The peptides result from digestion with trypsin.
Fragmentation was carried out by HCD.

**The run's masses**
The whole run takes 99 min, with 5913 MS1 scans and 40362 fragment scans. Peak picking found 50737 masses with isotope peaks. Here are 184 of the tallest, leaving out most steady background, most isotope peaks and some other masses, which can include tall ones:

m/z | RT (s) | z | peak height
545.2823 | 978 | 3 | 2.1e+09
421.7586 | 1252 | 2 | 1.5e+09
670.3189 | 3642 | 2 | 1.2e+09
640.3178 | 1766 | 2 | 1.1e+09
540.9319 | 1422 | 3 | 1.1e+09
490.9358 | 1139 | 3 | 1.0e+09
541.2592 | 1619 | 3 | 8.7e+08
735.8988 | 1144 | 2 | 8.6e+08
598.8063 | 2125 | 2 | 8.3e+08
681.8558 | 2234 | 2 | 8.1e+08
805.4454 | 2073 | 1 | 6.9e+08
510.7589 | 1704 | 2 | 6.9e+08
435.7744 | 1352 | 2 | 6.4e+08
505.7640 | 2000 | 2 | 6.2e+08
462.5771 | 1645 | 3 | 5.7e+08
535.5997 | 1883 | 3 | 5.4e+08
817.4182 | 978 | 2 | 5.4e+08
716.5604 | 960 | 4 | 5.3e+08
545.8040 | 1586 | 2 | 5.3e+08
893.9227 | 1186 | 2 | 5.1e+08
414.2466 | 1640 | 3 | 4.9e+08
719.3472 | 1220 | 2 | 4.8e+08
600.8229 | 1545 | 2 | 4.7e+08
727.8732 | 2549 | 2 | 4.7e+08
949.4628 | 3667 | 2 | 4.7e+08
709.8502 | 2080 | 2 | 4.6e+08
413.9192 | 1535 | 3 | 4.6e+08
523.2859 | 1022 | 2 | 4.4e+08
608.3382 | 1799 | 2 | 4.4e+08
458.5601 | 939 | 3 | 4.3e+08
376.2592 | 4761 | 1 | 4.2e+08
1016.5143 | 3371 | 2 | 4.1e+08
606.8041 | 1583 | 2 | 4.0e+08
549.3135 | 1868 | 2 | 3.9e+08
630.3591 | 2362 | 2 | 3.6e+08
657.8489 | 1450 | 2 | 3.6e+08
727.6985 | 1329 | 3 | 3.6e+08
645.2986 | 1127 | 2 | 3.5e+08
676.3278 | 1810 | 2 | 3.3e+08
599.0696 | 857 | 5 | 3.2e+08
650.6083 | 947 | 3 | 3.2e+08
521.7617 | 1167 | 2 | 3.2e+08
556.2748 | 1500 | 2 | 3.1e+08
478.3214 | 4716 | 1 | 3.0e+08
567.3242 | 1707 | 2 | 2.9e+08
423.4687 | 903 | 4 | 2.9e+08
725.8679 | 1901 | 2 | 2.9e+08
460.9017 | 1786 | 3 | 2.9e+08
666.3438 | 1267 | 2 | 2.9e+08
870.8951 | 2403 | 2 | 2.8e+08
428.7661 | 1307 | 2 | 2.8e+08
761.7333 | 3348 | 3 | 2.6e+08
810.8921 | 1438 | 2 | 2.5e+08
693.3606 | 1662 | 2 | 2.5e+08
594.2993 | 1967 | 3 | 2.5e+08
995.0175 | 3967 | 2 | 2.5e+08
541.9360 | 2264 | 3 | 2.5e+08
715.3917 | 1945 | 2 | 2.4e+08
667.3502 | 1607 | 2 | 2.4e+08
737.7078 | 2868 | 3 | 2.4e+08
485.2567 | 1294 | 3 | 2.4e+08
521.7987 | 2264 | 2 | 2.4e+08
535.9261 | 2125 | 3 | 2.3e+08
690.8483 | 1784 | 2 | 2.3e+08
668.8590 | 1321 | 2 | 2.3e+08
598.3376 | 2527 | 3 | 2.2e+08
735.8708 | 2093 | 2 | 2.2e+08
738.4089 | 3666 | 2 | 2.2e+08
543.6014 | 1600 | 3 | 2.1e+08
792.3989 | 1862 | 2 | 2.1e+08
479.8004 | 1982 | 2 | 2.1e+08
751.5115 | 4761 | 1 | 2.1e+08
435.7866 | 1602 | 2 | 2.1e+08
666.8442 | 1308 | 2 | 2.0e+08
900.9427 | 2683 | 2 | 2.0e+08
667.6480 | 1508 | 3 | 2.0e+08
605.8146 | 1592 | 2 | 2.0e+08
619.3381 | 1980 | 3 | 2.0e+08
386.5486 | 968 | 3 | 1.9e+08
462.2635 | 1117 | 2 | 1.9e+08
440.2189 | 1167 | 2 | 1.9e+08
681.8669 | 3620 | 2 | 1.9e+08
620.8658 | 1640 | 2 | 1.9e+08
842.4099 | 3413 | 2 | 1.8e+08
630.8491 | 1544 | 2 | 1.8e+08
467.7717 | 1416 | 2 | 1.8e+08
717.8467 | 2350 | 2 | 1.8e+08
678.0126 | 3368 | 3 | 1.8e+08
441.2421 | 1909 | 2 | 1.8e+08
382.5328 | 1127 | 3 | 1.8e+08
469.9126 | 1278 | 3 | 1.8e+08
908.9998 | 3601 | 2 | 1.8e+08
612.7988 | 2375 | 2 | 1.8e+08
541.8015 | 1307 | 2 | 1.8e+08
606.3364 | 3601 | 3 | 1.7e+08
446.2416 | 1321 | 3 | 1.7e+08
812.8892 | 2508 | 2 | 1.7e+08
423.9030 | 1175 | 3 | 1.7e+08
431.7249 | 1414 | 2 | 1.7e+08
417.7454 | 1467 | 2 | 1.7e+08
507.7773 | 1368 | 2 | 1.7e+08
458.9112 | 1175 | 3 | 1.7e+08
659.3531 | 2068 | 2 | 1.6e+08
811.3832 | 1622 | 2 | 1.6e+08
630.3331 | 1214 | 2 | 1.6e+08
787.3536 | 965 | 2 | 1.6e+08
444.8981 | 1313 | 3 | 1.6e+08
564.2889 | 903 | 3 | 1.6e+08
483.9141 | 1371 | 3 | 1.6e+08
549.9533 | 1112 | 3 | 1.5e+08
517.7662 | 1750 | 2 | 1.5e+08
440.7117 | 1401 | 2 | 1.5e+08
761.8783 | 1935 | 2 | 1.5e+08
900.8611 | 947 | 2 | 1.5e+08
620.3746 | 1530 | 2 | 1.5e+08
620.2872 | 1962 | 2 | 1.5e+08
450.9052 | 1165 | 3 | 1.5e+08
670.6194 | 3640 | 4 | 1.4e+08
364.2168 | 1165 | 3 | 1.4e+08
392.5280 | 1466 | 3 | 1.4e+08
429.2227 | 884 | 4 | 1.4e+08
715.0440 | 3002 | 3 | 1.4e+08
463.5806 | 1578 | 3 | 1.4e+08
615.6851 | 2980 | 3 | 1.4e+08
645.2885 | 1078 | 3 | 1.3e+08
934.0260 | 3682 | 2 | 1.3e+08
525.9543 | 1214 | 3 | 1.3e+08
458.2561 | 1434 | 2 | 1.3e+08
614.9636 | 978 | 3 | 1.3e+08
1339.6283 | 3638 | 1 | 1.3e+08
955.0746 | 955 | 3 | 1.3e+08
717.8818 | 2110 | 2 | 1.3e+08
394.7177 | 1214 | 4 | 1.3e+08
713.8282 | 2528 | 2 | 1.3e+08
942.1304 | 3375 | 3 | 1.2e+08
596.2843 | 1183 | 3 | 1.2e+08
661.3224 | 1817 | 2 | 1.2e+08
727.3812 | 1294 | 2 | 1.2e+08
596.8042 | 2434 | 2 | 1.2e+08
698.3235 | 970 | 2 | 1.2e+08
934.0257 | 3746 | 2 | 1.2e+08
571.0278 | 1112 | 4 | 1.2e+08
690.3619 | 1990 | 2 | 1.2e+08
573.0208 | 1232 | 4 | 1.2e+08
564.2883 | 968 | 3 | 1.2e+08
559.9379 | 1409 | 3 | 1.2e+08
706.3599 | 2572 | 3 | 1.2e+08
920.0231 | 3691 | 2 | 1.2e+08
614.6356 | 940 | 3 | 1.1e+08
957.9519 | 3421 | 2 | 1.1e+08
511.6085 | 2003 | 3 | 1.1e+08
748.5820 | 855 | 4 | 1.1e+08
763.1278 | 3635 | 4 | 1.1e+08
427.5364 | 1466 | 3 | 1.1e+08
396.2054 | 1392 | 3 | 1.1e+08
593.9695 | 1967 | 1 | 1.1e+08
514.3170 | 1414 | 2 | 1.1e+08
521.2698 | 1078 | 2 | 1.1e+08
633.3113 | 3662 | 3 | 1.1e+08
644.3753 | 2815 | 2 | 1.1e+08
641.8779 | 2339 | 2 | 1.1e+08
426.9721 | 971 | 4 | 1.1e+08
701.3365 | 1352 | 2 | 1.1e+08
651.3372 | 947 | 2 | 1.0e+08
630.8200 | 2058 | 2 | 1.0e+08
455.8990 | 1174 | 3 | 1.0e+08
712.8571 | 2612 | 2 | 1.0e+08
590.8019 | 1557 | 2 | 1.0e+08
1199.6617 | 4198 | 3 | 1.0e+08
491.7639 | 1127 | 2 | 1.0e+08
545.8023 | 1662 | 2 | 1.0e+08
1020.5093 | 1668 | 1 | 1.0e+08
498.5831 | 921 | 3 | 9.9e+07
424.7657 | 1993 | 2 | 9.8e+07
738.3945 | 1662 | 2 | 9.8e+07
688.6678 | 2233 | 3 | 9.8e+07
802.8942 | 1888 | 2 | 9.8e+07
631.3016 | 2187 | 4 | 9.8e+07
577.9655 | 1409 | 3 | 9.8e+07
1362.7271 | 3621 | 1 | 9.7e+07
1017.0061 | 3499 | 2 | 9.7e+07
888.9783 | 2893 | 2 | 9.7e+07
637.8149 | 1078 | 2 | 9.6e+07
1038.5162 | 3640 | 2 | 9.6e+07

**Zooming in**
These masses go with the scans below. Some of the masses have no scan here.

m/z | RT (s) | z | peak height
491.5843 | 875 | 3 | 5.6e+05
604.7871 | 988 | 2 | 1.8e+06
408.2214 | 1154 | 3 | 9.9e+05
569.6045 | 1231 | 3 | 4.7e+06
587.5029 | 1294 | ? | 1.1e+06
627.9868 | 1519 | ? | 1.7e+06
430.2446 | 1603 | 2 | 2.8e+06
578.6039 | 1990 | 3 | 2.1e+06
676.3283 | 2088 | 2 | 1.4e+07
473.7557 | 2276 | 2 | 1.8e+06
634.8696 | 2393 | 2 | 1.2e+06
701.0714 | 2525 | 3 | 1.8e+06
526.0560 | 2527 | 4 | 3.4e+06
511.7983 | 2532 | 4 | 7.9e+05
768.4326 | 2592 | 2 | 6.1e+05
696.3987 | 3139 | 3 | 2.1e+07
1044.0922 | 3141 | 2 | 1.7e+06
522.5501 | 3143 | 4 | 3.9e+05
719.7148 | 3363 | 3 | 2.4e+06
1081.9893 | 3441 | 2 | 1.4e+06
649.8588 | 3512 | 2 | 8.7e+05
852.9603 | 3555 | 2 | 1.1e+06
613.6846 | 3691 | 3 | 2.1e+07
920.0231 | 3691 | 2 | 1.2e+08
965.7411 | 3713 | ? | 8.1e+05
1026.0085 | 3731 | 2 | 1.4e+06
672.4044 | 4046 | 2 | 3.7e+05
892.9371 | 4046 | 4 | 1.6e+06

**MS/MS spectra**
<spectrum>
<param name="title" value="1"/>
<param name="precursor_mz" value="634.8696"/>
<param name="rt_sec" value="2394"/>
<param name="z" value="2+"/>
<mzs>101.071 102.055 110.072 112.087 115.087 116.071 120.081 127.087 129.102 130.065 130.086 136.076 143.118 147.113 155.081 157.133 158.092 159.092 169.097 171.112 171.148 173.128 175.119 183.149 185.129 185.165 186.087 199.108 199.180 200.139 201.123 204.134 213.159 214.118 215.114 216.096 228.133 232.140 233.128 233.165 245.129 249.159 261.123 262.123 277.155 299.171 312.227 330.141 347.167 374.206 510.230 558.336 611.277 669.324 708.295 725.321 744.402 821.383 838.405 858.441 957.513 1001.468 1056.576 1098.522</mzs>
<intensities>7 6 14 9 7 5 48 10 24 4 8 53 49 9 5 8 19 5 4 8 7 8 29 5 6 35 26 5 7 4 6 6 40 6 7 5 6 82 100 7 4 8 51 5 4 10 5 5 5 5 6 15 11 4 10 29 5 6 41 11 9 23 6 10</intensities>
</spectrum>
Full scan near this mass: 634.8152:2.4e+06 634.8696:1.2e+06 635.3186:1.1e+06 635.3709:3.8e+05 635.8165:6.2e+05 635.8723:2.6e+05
Call: VLVVNADVLGNR
Match confidence: 50%
Runners-up: VLVVNADVIGNR 50%
Assignments (top candidate): 112.087 = imm(R-NH3) | 158.092 = y1-NH3 | 175.119 = y1 | 185.165 = a2 | 213.159 = b2 | 312.227 = b3 | 558.336 = y5 | 744.402 = y7 | 858.441 = y8 | 957.513 = y9 | 1056.576 = y10

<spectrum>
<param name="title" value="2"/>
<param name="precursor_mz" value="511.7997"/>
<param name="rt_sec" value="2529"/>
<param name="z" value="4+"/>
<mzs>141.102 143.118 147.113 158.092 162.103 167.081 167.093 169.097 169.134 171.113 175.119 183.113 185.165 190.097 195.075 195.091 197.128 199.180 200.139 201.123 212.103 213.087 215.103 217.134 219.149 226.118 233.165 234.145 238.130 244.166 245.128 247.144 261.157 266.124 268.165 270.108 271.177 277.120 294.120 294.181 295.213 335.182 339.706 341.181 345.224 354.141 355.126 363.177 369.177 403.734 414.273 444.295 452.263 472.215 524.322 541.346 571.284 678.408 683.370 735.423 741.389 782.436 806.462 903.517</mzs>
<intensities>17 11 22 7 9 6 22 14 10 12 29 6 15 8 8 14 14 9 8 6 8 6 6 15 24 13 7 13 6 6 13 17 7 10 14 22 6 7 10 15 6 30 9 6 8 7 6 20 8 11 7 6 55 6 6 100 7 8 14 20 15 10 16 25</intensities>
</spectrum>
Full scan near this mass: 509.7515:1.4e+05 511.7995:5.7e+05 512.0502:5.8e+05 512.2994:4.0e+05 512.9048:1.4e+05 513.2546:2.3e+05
Call: AKLTPGDVFVIPAGHPVAVR
Match confidence: 99%
Assignments: 141.102 = PA-CO internal | 143.118 = VA-CO internal | 158.092 = y1-NH3 | 169.097 = PA internal | 169.134 = PV-CO internal | 171.113 = VA internal | 175.119 = y1 | 183.113 = b2-NH3 | 197.128 = PV internal | 200.139 = b2 | 215.103 = DV internal | 219.149 = VF-CO internal | 226.118 = PAG internal | 247.144 = VF internal | 266.124 = AGH internal | 268.165 = PVA internal | 270.108 = PGD internal | 271.177 = y5++ | 295.213 = b3-H2O | 339.706 = y6++ | 345.224 = y3 | 363.177 = PAGH internal | 369.177 = PGDV internal | 403.734 = y8++ | 414.273 = b4 | 444.295 = y4 | 452.263 = y9++ | 524.322 = y5-NH3 | 541.346 = y5 | 678.408 = y6 | 683.370 = b7 | 735.423 = y7 | 782.436 = b8 | 806.462 = y8 | 903.517 = y9

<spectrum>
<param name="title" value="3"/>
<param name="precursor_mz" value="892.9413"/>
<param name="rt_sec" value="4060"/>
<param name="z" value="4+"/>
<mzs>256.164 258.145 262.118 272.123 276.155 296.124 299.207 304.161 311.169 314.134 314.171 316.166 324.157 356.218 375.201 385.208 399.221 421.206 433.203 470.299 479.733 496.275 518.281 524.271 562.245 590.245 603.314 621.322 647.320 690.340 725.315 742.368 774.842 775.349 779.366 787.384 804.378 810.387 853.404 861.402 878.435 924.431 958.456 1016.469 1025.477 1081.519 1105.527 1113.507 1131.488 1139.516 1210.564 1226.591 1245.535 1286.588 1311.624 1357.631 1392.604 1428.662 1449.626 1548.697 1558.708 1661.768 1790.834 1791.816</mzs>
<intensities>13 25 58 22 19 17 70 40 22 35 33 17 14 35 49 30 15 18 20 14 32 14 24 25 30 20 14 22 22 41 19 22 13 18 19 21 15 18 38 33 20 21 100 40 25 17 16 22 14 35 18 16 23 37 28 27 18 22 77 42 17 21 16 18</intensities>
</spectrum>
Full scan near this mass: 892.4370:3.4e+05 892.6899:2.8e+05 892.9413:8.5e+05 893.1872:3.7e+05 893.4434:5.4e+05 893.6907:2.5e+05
Call: VGGIPPPESLPSFEEIKEIVGFNDYYKEEER at M+1
Match confidence: 90%
Assignments: 296.124 = PES-H2O internal | 304.161 = y2 | 314.134 = PES internal | 324.157 = PPE internal | 385.208 = SLPS internal | 399.221 = EIVG internal | 421.206 = YKE internal | 433.203 = y3 | 470.299 = KEIV internal | 524.271 = PPESL internal | 562.245 = y4 | 590.245 = PSFEE internal | 621.322 = PPPESL internal | 690.340 = y5 | 725.315 = y11++ | 853.404 = y6 | 1016.469 = y7 | 1131.488 = y8 | 1210.564 = y19-NH3++ | 1245.535 = y9 | 1392.604 = y10 | 1449.626 = y11 | 1548.697 = y12 | 1661.768 = y13 | 1790.834 = y14

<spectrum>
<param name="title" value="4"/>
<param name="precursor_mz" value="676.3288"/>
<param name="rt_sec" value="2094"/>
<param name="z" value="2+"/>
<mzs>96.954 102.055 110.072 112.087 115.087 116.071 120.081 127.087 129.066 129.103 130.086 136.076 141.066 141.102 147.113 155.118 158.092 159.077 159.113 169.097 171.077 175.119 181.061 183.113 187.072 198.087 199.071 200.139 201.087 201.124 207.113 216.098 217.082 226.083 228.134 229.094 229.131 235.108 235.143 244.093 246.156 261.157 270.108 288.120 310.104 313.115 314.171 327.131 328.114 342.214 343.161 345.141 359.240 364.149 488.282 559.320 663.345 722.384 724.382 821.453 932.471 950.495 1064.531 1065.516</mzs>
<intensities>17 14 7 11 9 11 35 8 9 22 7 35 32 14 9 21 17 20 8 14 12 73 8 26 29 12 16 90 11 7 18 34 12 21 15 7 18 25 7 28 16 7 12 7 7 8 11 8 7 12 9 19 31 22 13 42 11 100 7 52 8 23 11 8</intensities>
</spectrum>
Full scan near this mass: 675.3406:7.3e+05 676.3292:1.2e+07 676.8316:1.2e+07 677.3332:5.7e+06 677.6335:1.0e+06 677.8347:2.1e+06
Call: ADTNEVYAELAR
Match confidence: 99%
Assignments: 102.055 = imm(E) | 112.087 = imm(R-NH3) | 136.076 = imm(Y) | 158.092 = y1-NH3 | 159.077 = a2 | 175.119 = y1 | 187.072 = b2 | 198.087 = TN-H2O internal | 199.071 = DT-H2O internal | 201.087 = AE internal | 207.113 = YA-CO internal | 216.098 = TN internal | 217.082 = DT internal | 226.083 = NE-H2O internal | 229.131 = y2-NH3 | 235.108 = YA internal | 244.093 = NE internal | 246.156 = y2 | 270.108 = b3-H2O | 288.120 = b3 | 314.171 = AEL internal | 327.131 = TNE-H2O internal | 342.214 = y3-NH3 | 343.161 = NEV internal | 345.141 = TNE internal | 359.240 = y3 | 364.149 = YAE internal | 488.282 = y4 | 559.320 = y5 | 722.384 = y6 | 821.453 = y7 | 950.495 = y8 | 1064.531 = y9

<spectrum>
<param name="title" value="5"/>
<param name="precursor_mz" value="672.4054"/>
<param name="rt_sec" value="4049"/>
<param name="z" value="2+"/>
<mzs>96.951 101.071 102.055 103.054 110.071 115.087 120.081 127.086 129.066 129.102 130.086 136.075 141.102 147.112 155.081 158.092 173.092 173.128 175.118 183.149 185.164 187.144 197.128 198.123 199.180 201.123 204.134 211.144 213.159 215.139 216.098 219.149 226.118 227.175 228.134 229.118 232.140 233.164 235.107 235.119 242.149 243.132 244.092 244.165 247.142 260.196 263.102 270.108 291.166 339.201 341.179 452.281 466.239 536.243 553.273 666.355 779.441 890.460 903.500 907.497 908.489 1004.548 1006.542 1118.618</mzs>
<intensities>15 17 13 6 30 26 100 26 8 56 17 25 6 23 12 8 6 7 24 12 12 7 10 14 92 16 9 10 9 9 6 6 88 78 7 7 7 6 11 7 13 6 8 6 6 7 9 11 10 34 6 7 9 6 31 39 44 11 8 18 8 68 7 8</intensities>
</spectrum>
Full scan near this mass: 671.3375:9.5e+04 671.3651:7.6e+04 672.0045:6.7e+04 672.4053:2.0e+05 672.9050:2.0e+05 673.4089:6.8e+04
Call: LLLPQIISSFGR
Match confidence: 99%
Assignments: 101.071 = imm(Q) | 120.081 = imm(F) | 158.092 = y1-NH3 | 173.128 = IS-CO internal | 175.118 = y1 | 183.149 = LP-CO internal | 198.123 = PQ-CO internal | 199.180 = a2 | 201.123 = IS internal | 211.144 = LP internal | 226.118 = PQ internal | 227.175 = b2 | 232.140 = y2 | 235.107 = SF internal | 242.149 = QI internal | 339.201 = LPQ internal | 466.239 = y4 | 536.243 = y5-NH3 | 553.273 = y5 | 666.355 = y6 | 779.441 = y7 | 907.497 = y8 | 1004.548 = y9

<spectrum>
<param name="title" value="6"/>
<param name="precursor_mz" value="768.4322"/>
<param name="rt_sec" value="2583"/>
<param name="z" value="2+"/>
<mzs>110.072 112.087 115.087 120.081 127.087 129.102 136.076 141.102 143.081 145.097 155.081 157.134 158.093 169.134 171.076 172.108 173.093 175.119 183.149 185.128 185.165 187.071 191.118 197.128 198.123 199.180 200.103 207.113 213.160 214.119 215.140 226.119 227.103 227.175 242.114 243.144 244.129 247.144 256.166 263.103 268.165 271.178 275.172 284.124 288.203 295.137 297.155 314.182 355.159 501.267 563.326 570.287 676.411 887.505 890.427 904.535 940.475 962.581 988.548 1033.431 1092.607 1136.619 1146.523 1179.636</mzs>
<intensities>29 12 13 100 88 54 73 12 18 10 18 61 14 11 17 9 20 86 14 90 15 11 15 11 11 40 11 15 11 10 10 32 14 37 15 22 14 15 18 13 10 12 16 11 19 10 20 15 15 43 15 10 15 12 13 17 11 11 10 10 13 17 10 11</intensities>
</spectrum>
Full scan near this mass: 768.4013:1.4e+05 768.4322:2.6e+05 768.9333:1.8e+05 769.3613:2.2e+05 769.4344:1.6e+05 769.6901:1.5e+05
Call: IAATSSTGK(+43.01)LQFLR
Match confidence: 90%
Assignments: 112.087 = imm(R-NH3) | 120.081 = imm(F) | 157.134 = a2 | 158.093 = y1-NH3 | 175.119 = y1 | 185.128 = b2 | 226.119 = AAT-H2O internal | 244.129 = AAT internal | 256.166 = b3 | 271.178 = y2-NH3 | 288.203 = y2 | 563.326 = y4 | 676.411 = y5 | 887.505 = y7-NH3 | 904.535 = y7 | 988.548 = y8-NH3 | 1092.607 = y9 | 1179.636 = y10

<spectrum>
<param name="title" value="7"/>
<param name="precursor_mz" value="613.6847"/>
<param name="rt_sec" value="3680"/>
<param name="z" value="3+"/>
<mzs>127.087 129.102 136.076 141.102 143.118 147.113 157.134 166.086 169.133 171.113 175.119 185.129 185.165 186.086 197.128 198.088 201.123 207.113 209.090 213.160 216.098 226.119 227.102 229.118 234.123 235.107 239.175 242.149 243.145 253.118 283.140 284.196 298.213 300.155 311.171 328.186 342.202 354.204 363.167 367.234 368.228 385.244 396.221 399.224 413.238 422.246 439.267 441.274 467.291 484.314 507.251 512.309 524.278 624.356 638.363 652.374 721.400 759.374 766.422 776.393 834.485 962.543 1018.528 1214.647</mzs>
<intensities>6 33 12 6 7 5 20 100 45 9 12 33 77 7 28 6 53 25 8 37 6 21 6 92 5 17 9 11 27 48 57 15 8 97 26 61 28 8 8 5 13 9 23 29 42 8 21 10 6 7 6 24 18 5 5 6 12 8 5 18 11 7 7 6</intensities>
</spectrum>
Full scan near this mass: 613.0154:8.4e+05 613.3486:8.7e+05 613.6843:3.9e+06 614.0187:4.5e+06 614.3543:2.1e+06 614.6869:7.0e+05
Call: VLDLAIPVNKPGQLQSF
Match confidence: 99%
Assignments: 166.086 = y1 | 185.165 = a2 | 213.160 = b2 | 235.107 = y2-H2O | 253.118 = y2 | 283.140 = PGQ internal | 298.213 = LAI internal | 300.155 = DLA internal | 311.171 = PVN internal | 328.186 = b3 | 342.202 = LDL internal | 363.167 = y3-H2O | 396.221 = PGQL internal | 413.238 = LDLA internal | 439.267 = PVNK internal | 441.274 = b4 | 484.314 = a5 | 512.309 = b5 | 524.278 = PGQLQ internal | 776.393 = y7 | 1018.528 = y9 | 1214.647 = y11

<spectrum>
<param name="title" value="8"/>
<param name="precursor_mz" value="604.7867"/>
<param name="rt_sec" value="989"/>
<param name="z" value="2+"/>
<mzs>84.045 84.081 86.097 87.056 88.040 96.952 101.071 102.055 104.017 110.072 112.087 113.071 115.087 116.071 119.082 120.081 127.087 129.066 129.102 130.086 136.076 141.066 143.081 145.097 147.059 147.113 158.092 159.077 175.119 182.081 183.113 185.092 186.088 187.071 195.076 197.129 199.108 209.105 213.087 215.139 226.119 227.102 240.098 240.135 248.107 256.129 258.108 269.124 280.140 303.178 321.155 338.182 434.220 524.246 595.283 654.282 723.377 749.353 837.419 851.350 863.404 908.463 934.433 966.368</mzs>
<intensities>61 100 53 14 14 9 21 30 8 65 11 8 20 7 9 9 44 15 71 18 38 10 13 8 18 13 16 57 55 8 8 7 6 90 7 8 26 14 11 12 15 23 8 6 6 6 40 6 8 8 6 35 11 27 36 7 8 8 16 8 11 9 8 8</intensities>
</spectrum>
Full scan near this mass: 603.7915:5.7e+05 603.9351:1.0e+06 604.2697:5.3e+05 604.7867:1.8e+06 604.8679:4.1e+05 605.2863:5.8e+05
Call: no reliable match

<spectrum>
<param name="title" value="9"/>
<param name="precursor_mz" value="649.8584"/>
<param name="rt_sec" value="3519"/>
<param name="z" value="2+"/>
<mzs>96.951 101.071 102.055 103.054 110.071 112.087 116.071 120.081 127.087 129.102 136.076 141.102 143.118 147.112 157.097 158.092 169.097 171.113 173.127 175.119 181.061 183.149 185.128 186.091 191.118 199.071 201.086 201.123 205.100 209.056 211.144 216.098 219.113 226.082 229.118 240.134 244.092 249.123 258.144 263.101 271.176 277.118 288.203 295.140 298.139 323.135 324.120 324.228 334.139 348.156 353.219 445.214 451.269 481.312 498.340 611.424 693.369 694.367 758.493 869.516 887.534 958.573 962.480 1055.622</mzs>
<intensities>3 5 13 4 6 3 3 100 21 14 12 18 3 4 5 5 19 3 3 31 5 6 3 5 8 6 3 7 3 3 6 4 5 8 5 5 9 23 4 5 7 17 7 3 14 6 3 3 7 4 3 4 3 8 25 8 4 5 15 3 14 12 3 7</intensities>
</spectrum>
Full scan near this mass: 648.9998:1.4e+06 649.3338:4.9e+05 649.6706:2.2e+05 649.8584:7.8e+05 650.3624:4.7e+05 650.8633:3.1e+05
Call: ENPAEFIPILR
Match confidence: 99%
Assignments: 102.055 = a1 | 112.087 = imm(R-NH3) | 120.081 = imm(F) | 141.102 = PA-CO internal | 158.092 = y1-NH3 | 169.097 = PA internal | 175.119 = y1 | 183.149 = IP-CO internal | 201.086 = AE internal | 211.144 = IP internal | 216.098 = a2 | 226.082 = b2-H2O | 244.092 = b2 | 249.123 = EF-CO internal | 271.176 = y2-NH3 | 277.118 = EF internal | 288.203 = y2 | 298.139 = PAE internal | 323.135 = b3-H2O | 324.120 = b3-NH3 | 324.228 = IPI internal | 348.156 = AEF internal | 481.312 = y4-NH3 | 498.340 = y4 | 611.424 = y5 | 758.493 = y6 | 869.516 = y7-H2O | 887.534 = y7 | 958.573 = y8 | 1055.622 = y9

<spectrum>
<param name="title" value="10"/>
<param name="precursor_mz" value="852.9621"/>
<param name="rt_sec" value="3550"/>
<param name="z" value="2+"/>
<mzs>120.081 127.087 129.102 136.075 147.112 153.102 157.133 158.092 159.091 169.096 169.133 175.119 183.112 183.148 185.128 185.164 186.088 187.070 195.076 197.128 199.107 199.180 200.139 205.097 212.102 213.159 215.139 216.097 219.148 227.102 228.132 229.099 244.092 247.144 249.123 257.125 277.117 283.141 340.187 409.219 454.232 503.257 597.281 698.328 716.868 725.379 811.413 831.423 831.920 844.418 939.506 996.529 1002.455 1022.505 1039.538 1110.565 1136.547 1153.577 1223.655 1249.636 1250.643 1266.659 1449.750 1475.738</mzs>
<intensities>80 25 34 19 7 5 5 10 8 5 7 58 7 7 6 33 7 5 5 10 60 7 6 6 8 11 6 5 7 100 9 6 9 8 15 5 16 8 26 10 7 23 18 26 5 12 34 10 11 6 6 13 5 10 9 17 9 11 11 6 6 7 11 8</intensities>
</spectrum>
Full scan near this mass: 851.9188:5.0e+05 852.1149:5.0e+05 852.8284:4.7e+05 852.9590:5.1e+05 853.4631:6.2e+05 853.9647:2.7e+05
Call: no reliable match

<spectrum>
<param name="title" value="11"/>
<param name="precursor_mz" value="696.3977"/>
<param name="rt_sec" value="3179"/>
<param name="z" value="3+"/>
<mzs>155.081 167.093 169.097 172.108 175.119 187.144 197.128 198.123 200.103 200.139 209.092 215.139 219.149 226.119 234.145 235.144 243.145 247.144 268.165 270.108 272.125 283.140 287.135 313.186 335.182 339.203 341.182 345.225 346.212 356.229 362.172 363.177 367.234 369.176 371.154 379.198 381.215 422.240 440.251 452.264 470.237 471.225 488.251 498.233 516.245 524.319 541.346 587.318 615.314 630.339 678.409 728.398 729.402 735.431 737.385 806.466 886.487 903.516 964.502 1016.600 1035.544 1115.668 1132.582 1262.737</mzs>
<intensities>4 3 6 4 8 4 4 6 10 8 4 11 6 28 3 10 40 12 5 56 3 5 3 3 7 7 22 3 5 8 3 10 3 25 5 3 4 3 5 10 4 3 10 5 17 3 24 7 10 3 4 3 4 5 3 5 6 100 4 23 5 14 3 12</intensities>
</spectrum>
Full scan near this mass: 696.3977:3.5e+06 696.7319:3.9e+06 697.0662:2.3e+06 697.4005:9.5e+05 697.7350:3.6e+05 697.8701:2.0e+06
Compared with scan 2, the neutral mass is about 43.00 Da heavier. Recurring here: scan 2's y1, y3, y5, y6, y7, y8, y9 and y9++. Moved by the same mass: scan 2's b2 to 243.145.
Call: AK(+43.01)LTPGDVFVIPAGHPVAVR
Match confidence: 85%
Assignments: 155.081 = PG internal | 169.097 = PA internal | 175.119 = y1 | 187.144 = LT-CO internal | 197.128 = PV internal | 215.139 = LT internal | 219.149 = VF-CO internal | 226.119 = b2-NH3 | 243.145 = b2 | 247.144 = VF internal | 268.165 = PVA internal | 270.108 = PGD internal | 272.125 = GDV internal | 339.203 = b3-NH3 | 345.225 = y3 | 346.212 = VFV internal | 356.229 = b3 | 362.172 = DVF internal | 363.177 = PAGH internal | 367.234 = PVAV internal | 369.176 = PGDV internal | 371.154 = TPGD internal | 440.251 = b4-NH3 | 452.264 = y9++ | 516.245 = PGDVF internal | 524.319 = y5-NH3 | 541.346 = y5 | 615.314 = PGDVFV internal | 678.409 = y6 | 735.431 = y7 | 806.466 = y8 | 886.487 = y9-NH3 | 903.516 = y9 | 1016.600 = y10 | 1115.668 = y11 | 1262.737 = y12

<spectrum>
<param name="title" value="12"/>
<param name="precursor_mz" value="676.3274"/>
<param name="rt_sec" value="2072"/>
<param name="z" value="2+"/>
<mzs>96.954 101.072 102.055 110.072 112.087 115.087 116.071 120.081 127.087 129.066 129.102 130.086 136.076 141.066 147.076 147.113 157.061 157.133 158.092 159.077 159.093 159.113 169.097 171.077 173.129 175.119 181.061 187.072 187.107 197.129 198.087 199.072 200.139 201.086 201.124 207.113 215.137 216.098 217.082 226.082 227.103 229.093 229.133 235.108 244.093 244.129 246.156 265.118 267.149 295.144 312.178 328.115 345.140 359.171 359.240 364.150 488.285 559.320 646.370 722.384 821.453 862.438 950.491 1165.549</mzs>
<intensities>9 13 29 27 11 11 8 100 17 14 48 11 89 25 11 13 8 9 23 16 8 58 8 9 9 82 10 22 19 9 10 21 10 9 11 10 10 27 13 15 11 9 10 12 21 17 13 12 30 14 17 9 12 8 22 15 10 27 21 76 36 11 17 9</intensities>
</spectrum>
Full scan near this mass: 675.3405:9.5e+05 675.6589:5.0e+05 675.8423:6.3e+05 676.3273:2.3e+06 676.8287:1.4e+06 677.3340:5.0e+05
The same precursor as scan 4 and at about the same time. Recurring here: that scan's y1, y2, y3, y4, y5, y6, y7 and y8.
Call: ADTNEVYAELAR
Match confidence: 99%
Assignments: 102.055 = imm(E) | 112.087 = imm(R-NH3) | 136.076 = imm(Y) | 158.092 = y1-NH3 | 159.077 = a2 | 175.119 = y1 | 187.072 = b2 | 246.156 = y2 | 345.140 = TNE internal | 359.240 = y3 | 364.150 = YAE internal | 488.285 = y4 | 559.320 = y5 | 722.384 = y6 | 821.453 = y7 | 950.491 = y8

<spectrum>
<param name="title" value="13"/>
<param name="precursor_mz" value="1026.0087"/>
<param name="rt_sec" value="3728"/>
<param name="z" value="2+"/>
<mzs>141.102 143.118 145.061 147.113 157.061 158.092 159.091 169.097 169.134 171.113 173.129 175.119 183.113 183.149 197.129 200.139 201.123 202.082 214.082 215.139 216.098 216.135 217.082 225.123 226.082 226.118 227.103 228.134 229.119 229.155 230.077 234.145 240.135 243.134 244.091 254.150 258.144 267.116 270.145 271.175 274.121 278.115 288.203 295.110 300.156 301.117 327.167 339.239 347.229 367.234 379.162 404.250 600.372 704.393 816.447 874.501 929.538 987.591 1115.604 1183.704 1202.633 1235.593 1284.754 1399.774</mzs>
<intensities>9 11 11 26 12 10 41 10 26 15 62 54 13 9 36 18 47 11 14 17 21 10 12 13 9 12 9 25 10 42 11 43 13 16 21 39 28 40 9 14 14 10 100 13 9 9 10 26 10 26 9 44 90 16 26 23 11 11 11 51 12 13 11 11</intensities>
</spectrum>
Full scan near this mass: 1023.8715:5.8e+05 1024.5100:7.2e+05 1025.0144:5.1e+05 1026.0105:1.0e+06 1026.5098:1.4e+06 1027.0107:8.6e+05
Call: SLGSSSSGWSWISEPVGISK
Match confidence: 99%
Assignments: 147.113 = y1 | 159.091 = imm(W) | 173.129 = a2 | 183.113 = b2-H2O | 201.123 = b2 | 216.135 = y2-H2O | 234.145 = y2 | 240.135 = b3-H2O | 254.150 = PVG internal | 258.144 = b3 | 327.167 = b4-H2O | 347.229 = y3 | 367.234 = PVGI internal | 404.250 = y4 | 600.372 = y6 | 816.447 = y8 | 929.538 = y9 | 1115.604 = y10 | 1202.633 = y11

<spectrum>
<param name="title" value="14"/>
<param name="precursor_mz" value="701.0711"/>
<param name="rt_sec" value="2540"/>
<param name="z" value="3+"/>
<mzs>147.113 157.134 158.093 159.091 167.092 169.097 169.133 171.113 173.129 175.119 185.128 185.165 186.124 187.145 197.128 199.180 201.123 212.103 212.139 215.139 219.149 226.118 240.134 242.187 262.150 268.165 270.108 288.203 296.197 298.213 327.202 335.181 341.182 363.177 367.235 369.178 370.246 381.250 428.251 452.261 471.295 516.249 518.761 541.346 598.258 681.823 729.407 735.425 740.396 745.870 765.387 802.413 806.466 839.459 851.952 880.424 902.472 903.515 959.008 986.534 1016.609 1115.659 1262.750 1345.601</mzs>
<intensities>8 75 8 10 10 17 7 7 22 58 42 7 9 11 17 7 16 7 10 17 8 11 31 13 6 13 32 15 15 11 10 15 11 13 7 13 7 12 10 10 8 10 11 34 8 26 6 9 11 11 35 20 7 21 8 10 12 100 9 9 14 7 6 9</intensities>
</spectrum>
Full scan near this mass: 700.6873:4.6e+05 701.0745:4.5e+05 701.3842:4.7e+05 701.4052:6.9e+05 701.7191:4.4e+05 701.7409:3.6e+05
Call: AK(+57.02)LTPGDVFVIPAGHPVAVR
Match confidence: 40%
Runners-up: (+57.02)-AKLTPGDVFVIPAGHPVAVR 35%
Assignments (top candidate): 158.093 = y1-NH3 | 175.119 = y1 | 226.118 = PAG internal | 240.134 = b2-NH3 | 268.165 = PVA internal | 270.108 = PGD internal | 363.177 = PAGH internal | 367.235 = PVAV internal | 369.178 = PGDV internal | 370.246 = b3 | 381.250 = VIPA internal | 452.261 = y9++ | 471.295 = b4 | 516.249 = PGDVF internal | 541.346 = y5 | 735.425 = y7 | 740.396 = b7 | 806.466 = y8 | 839.459 = b8 | 903.515 = y9 | 986.534 = b9 | 1016.609 = y10 | 1115.659 = y11 | 1262.750 = y12

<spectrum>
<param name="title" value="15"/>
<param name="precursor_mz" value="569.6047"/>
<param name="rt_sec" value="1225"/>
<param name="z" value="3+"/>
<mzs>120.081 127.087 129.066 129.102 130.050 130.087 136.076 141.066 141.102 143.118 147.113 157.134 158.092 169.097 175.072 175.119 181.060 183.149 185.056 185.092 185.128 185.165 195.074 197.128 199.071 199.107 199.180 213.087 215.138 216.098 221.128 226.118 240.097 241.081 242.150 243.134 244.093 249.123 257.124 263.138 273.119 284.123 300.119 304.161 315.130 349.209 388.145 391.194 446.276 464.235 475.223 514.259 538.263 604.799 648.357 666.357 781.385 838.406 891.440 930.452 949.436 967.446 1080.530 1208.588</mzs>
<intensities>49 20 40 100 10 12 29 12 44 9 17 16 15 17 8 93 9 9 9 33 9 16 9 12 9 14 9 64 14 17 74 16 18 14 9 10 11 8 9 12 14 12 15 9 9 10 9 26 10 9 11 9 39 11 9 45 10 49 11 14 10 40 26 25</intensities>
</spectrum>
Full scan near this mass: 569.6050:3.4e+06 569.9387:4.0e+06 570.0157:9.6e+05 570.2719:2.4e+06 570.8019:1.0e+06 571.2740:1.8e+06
Call: APDSQGALEGDKFSER
Match confidence: 99%
Assignments: 120.081 = imm(F) | 129.066 = GA internal | 141.102 = a2 | 157.134 = AL-CO internal | 158.092 = y1-NH3 | 169.097 = b2 | 175.119 = y1 | 185.092 = PD-CO internal | 185.128 = AL internal | 213.087 = PD internal | 215.138 = LE-CO internal | 216.098 = SQ internal | 242.150 = GAL internal | 243.134 = LE internal | 257.124 = QGA internal | 273.119 = SQG internal | 284.123 = b3 | 300.119 = PDS internal | 304.161 = y2 | 388.145 = DSQG internal | 391.194 = y3 | 475.223 = y8-H2O++ | 538.263 = y4 | 604.799 = y11++ | 666.357 = y5 | 781.385 = y6 | 838.406 = y7 | 949.436 = y8-H2O | 967.446 = y8 | 1080.530 = y9 | 1208.588 = y11

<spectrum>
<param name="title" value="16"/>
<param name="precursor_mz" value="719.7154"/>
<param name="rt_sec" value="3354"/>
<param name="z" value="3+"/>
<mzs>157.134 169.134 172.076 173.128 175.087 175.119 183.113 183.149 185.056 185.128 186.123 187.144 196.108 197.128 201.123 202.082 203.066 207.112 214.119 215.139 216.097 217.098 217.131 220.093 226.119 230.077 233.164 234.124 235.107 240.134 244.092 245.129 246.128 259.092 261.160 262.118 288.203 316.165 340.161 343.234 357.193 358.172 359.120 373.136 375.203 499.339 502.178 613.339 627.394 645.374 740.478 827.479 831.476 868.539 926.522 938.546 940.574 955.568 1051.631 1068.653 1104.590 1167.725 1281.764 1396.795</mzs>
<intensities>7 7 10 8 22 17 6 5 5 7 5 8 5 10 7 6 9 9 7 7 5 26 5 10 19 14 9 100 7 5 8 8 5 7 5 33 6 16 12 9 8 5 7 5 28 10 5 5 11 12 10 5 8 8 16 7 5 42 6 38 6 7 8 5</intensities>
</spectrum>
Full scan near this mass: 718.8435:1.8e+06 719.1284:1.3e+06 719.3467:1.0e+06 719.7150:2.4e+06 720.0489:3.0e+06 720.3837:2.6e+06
Call: NFLAGEEDNVISQIQRPVK
Match confidence: 99%
Assignments: 157.134 = LA-CO internal | 169.134 = PV-CO internal | 173.128 = IS-CO internal | 183.113 = IS-H2O internal | 185.128 = LA internal | 186.123 = NV-CO internal | 197.128 = PV internal | 201.123 = IS internal | 202.082 = DN-CO internal | 214.119 = NV internal | 216.097 = SQ internal | 230.077 = DN internal | 233.164 = FL-CO internal | 234.124 = a2 | 259.092 = EE internal | 261.160 = FL internal | 262.118 = b2 | 343.234 = y3 | 357.193 = b3-H2O | 358.172 = b3-NH3 | 359.120 = EDN internal | 375.203 = b3 | 499.339 = y4 | 627.394 = y5 | 740.478 = y6 | 868.539 = y7 | 938.546 = y8-NH3 | 955.568 = y8 | 1051.631 = y9-NH3 | 1068.653 = y9 | 1167.725 = y10 | 1281.764 = y11 | 1396.795 = y12

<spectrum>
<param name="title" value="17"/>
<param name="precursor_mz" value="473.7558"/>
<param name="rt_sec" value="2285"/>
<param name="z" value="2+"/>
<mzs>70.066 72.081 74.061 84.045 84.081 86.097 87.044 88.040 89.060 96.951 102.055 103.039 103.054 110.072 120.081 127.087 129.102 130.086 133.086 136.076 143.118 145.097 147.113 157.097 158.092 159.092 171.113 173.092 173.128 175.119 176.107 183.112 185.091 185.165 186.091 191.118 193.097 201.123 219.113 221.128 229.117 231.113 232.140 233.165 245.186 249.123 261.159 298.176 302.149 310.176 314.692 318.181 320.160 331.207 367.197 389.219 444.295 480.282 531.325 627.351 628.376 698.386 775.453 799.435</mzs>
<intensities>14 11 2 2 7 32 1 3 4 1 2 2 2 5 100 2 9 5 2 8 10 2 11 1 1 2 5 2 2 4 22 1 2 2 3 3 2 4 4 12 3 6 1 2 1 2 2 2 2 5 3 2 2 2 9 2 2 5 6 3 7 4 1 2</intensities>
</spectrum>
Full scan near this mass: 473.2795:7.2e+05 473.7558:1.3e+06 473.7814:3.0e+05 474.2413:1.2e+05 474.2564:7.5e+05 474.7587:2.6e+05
Call: FTAFLGYK
Match confidence: 99%
Assignments: 74.061 = imm(T) | 84.081 = imm(K-NH3) | 86.097 = imm(L/I) | 120.081 = imm(F) | 129.102 = y1-H2O | 130.086 = y1-NH3 | 136.076 = imm(Y) | 143.118 = LG-CO internal | 145.097 = TA-CO internal | 147.113 = y1 | 171.113 = LG internal | 173.092 = TA internal | 191.118 = AF-CO internal | 219.113 = AF internal | 221.128 = a2 | 231.113 = b2-H2O | 233.165 = FL-CO internal | 249.123 = b2 | 261.159 = FL internal | 302.149 = b3-H2O | 310.176 = y2 | 318.181 = FLG internal | 320.160 = b3 | 367.197 = y3 | 389.219 = AFLG internal | 480.282 = y4 | 627.351 = y5 | 698.386 = y6 | 799.435 = y7

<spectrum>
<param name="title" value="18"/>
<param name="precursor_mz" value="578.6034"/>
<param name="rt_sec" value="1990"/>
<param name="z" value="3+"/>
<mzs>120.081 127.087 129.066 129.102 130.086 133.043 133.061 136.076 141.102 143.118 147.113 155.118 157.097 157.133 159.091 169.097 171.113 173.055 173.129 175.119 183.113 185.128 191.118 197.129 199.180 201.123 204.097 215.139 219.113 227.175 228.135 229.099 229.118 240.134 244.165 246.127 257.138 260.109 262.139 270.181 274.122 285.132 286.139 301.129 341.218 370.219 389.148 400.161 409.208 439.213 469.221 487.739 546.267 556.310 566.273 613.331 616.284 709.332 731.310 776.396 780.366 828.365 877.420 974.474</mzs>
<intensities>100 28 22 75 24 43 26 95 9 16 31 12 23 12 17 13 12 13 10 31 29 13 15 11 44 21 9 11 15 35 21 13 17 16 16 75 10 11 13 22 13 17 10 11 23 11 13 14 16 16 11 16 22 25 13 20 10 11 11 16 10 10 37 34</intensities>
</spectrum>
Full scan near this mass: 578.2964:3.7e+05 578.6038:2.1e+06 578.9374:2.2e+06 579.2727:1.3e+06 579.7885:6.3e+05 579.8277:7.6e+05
Call: GAVC(+57.02)LDGSPPAYHFDK
Match confidence: 99%
Assignments: 120.081 = imm(F) | 129.066 = b2 | 129.102 = y1-H2O | 130.086 = y1-NH3 | 133.043 = imm(C(cam)) | 136.076 = imm(Y) | 147.113 = y1 | 228.135 = b3 | 262.139 = y2 | 286.139 = LDG internal | 389.148 = C(+57.02)LD internal | 400.161 = HFD internal | 409.208 = y3 | 439.213 = y7++ | 469.221 = PAYH internal | 487.739 = y8++ | 546.267 = y4 | 566.273 = PPAYH internal | 616.284 = PAYHF internal | 709.332 = y5 | 731.310 = PAYHFD internal | 780.366 = y6 | 877.420 = y7 | 974.474 = y8

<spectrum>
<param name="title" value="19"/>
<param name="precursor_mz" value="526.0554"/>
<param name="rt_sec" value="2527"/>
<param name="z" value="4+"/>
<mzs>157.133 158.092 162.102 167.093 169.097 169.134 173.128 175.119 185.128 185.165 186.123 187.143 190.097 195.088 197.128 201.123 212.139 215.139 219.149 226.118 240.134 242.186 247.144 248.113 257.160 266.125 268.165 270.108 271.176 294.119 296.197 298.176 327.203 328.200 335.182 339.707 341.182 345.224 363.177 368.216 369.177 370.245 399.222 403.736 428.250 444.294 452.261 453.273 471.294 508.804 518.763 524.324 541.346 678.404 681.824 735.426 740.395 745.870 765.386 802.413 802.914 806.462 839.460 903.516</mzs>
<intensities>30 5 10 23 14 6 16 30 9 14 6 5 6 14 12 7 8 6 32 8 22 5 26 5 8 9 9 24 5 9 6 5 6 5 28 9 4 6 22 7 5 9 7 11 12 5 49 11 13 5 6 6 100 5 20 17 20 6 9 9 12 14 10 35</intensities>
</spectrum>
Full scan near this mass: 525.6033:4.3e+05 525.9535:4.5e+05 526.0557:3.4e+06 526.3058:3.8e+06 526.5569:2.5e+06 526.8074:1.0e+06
Compared with scan 2, this peptide measures about 57.02 Da heavier. Recurring here: scan 2's y5++, y6, y6++, y7, y8, y8++, y9 and y9++. Shifted by that mass: scan 2's b2 to 257.160, b4 to 471.294, b7 to 740.395, b8 to 839.460.
Call: (+57.02)-AKLTPGDVFVIPAGHPVAVR
Match confidence: 60%
Runners-up: AK(+57.02)LTPGDVFVIPAGHPVAVR 10%
Assignments (top candidate): 158.092 = y1-NH3 | 167.093 = GH-CO internal | 169.097 = PA internal | 169.134 = PV-CO internal | 175.119 = y1 | 187.143 = LT-CO internal | 195.088 = GH internal | 197.128 = PV internal | 215.139 = LT internal | 219.149 = VF-CO internal | 226.118 = PAG internal | 240.134 = b2-NH3 | 242.186 = KL internal | 247.144 = VF internal | 257.160 = b2 | 266.125 = AGH internal | 268.165 = PVA internal | 270.108 = PGD internal | 271.176 = y5++ | 328.200 = y3-NH3 | 339.707 = y6++ | 345.224 = y3 | 363.177 = PAGH internal | 368.216 = y7++ | 369.177 = PGDV internal | 370.245 = b3 | 403.736 = y8++ | 444.294 = y4 | 452.261 = y9++ | 471.294 = b4 | 508.804 = y10++ | 524.324 = y5-NH3 | 541.346 = y5 | 678.404 = y6 | 735.426 = y7 | 740.395 = b7 | 806.462 = y8 | 839.460 = b8 | 903.516 = y9

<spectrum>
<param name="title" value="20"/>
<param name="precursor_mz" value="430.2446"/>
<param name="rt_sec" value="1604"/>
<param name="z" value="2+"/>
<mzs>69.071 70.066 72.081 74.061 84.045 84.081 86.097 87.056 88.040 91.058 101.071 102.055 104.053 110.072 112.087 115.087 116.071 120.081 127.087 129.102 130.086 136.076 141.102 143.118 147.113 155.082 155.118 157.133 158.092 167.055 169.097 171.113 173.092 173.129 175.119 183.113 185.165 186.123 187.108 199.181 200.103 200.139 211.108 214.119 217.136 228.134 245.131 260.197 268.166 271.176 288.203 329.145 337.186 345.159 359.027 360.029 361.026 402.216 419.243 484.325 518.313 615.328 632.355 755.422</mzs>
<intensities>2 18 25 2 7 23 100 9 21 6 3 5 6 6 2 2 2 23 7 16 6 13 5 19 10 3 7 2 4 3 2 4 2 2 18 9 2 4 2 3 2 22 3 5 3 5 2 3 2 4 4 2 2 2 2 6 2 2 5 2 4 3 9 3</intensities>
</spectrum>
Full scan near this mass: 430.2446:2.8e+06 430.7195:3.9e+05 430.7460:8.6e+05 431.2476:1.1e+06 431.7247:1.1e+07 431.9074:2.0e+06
Call: NLNVMLR
Match confidence: 98%
Assignments: 72.081 = imm(V) | 86.097 = imm(L/I) | 87.056 = a1 | 104.053 = imm(M) | 112.087 = imm(R-NH3) | 158.092 = y1-NH3 | 175.119 = y1 | 186.123 = NV-CO internal | 200.139 = a2 | 211.108 = b2-NH3 | 214.119 = NV internal | 217.136 = ML-CO internal | 228.134 = b2 | 245.131 = ML internal | 271.176 = y2-NH3 | 288.203 = y2 | 345.159 = NVM internal | 402.216 = y3-NH3 | 419.243 = y3 | 518.313 = y4 | 615.328 = y5-NH3 | 632.355 = y5

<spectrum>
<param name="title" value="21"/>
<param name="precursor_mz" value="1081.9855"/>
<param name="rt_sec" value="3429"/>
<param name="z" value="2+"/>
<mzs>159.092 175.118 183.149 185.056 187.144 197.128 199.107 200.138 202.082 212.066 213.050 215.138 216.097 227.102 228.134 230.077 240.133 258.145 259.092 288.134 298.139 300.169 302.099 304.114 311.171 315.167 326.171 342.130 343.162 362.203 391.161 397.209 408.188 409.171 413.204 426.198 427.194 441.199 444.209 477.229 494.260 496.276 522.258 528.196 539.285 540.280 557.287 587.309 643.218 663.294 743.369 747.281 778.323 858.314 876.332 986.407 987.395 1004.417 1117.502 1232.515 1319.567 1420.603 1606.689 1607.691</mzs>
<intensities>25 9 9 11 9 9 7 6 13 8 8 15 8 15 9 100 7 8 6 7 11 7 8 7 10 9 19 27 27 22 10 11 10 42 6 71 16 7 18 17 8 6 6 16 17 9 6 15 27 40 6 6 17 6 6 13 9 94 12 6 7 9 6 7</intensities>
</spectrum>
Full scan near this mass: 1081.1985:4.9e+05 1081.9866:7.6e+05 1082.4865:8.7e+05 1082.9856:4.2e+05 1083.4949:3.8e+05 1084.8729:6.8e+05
Call: DNLTLWTSDIPEDGEDSQK
Match confidence: 99%
Assignments: 159.092 = imm(W) | 187.144 = LT-CO internal | 197.128 = LT-H2O internal | 199.107 = PE-CO internal | 200.138 = NL-CO internal | 202.082 = a2 | 212.066 = b2-H2O | 213.050 = b2-NH3 | 215.138 = LT internal | 216.097 = SQ internal | 227.102 = PE internal | 228.134 = NL internal | 230.077 = b2 | 258.145 = y2-NH3 | 288.134 = WT internal | 300.169 = LW internal | 302.099 = EDG internal | 304.114 = TSD internal | 315.167 = a3 | 326.171 = DIP internal | 342.130 = PED internal | 343.162 = b3 | 362.203 = y3 | 413.204 = SDIP internal | 426.198 = b4-H2O | 444.209 = b4 | 477.229 = y4 | 528.196 = PEDGE internal | 539.285 = b5-H2O | 557.287 = b5 | 643.218 = PEDGED internal | 663.294 = y6 | 743.369 = b6 | 778.323 = y7 | 986.407 = y9-H2O | 987.395 = y9-NH3 | 1004.417 = y9 | 1117.502 = y10 | 1232.515 = y11 | 1319.567 = y12 | 1420.603 = y13 | 1606.689 = y14 | 1607.691 = y14 13C

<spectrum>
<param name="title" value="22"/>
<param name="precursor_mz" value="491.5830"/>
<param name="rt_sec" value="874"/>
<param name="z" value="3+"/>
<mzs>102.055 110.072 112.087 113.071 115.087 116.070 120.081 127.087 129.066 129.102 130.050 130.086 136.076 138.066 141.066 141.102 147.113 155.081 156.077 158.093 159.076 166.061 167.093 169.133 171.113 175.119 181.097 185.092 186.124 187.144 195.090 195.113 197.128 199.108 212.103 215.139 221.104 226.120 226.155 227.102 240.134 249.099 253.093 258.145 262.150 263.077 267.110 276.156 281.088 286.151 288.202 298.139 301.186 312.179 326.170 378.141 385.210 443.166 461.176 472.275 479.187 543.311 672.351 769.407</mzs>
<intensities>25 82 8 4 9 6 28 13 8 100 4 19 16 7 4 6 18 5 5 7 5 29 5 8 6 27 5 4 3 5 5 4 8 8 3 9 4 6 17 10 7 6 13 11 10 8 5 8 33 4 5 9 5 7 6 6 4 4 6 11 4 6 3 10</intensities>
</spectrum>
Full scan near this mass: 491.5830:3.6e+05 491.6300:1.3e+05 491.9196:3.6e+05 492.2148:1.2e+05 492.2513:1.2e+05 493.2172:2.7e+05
Call: (+27.99)-HDPTPKPEAPVEK
Match confidence: 85%
Assignments: 102.055 = imm(E) | 110.072 = imm(H) | 129.102 = y1-H2O | 130.086 = y1-NH3 | 138.066 = a1 | 147.113 = y1 | 166.061 = b1 | 253.093 = a2 | 258.145 = y2-H2O | 263.077 = b2-H2O | 276.156 = y2 | 281.088 = b2 | 298.139 = PEA internal | 326.170 = PVE internal | 378.141 = b3 | 385.210 = y7++ | 461.176 = b4-H2O | 472.275 = y4 | 479.187 = b4 | 543.311 = y5 | 672.351 = y6 | 769.407 = y7

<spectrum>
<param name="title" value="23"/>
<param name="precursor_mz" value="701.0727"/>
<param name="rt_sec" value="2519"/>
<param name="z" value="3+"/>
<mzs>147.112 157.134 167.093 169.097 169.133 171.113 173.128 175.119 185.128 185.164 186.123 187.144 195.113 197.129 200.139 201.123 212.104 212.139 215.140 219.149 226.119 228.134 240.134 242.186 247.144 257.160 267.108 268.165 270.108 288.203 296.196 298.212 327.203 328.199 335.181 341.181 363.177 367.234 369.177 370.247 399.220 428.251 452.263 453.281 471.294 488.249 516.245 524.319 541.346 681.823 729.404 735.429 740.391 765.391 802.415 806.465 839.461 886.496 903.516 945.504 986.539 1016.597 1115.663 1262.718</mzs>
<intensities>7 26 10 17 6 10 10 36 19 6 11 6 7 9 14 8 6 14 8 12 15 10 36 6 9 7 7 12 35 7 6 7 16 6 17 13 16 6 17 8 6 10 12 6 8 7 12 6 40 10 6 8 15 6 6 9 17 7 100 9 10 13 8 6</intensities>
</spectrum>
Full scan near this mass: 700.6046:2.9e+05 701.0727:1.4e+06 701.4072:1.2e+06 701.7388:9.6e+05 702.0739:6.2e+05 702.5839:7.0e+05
Call: (+57.02)-AKLTPGDVFVIPAGHPVAVR
Match confidence: 20%
Runners-up: AK(+57.02)LTPGDVFVIPAGHPVAVR 15%
Assignments (top candidate): 169.097 = PA internal | 169.133 = PV-CO internal | 171.113 = VA internal | 175.119 = y1 | 187.144 = LT-CO internal | 197.129 = PV internal | 215.140 = LT internal | 219.149 = VF-CO internal | 226.119 = PAG internal | 240.134 = b2-NH3 | 242.186 = KL internal | 247.144 = VF internal | 257.160 = b2 | 268.165 = PVA internal | 270.108 = PGD internal | 328.199 = y3-NH3 | 363.177 = PAGH internal | 367.234 = PVAV internal | 369.177 = PGDV internal | 370.247 = b3 | 452.263 = y9++ | 453.281 = b4-H2O | 471.294 = b4 | 516.245 = PGDVF internal | 524.319 = y5-NH3 | 541.346 = y5 | 735.429 = y7 | 740.391 = b7 | 806.465 = y8 | 839.461 = b8 | 886.496 = y9-NH3 | 903.516 = y9 | 986.539 = b9 | 1016.597 = y10 | 1115.663 = y11 | 1262.718 = y12

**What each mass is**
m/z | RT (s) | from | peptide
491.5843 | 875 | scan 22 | (+27.99)-HDPTPKPEAPVEK
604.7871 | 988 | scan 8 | unassigned
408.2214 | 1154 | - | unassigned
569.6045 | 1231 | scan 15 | APDSQGALEGDKFSER
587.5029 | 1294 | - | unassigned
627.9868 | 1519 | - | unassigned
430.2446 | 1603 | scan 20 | NLNVMLR
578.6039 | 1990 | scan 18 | GAVC(+57.02)LDGSPPAYHFDK
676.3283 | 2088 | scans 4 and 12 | ADTNEVYAELAR
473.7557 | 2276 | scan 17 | FTAFLGYK
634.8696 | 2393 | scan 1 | VLVVNADVLGNR (I or L uncertain)
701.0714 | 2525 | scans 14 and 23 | AK(+57.02)LTPGDVFVIPAGHPVAVR (only a guess)
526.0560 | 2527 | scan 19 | (+57.02)-AKLTPGDVFVIPAGHPVAVR (uncertain)
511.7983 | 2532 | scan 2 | AKLTPGDVFVIPAGHPVAVR
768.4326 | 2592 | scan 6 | IAATSSTGK(+43.01)LQFLR
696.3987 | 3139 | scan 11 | AK(+43.01)LTPGDVFVIPAGHPVAVR
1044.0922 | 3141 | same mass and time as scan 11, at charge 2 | AK(+43.01)LTPGDVFVIPAGHPVAVR
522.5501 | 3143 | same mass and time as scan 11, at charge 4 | AK(+43.01)LTPGDVFVIPAGHPVAVR
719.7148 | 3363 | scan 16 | NFLAGEEDNVISQIQRPVK
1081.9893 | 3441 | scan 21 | DNLTLWTSDIPEDGEDSQK
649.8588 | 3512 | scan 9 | ENPAEFIPILR
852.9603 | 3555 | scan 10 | unassigned
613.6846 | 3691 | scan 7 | VLDLAIPVNKPGQLQSF
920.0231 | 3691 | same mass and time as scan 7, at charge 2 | VLDLAIPVNKPGQLQSF
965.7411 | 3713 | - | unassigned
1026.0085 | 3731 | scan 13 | SLGSSSSGWSWISEPVGISK
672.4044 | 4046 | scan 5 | LLLPQIISSFGR
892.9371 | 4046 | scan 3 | VGGIPPPESLPSFEEIKEIVGFNDYYKEEER at M+1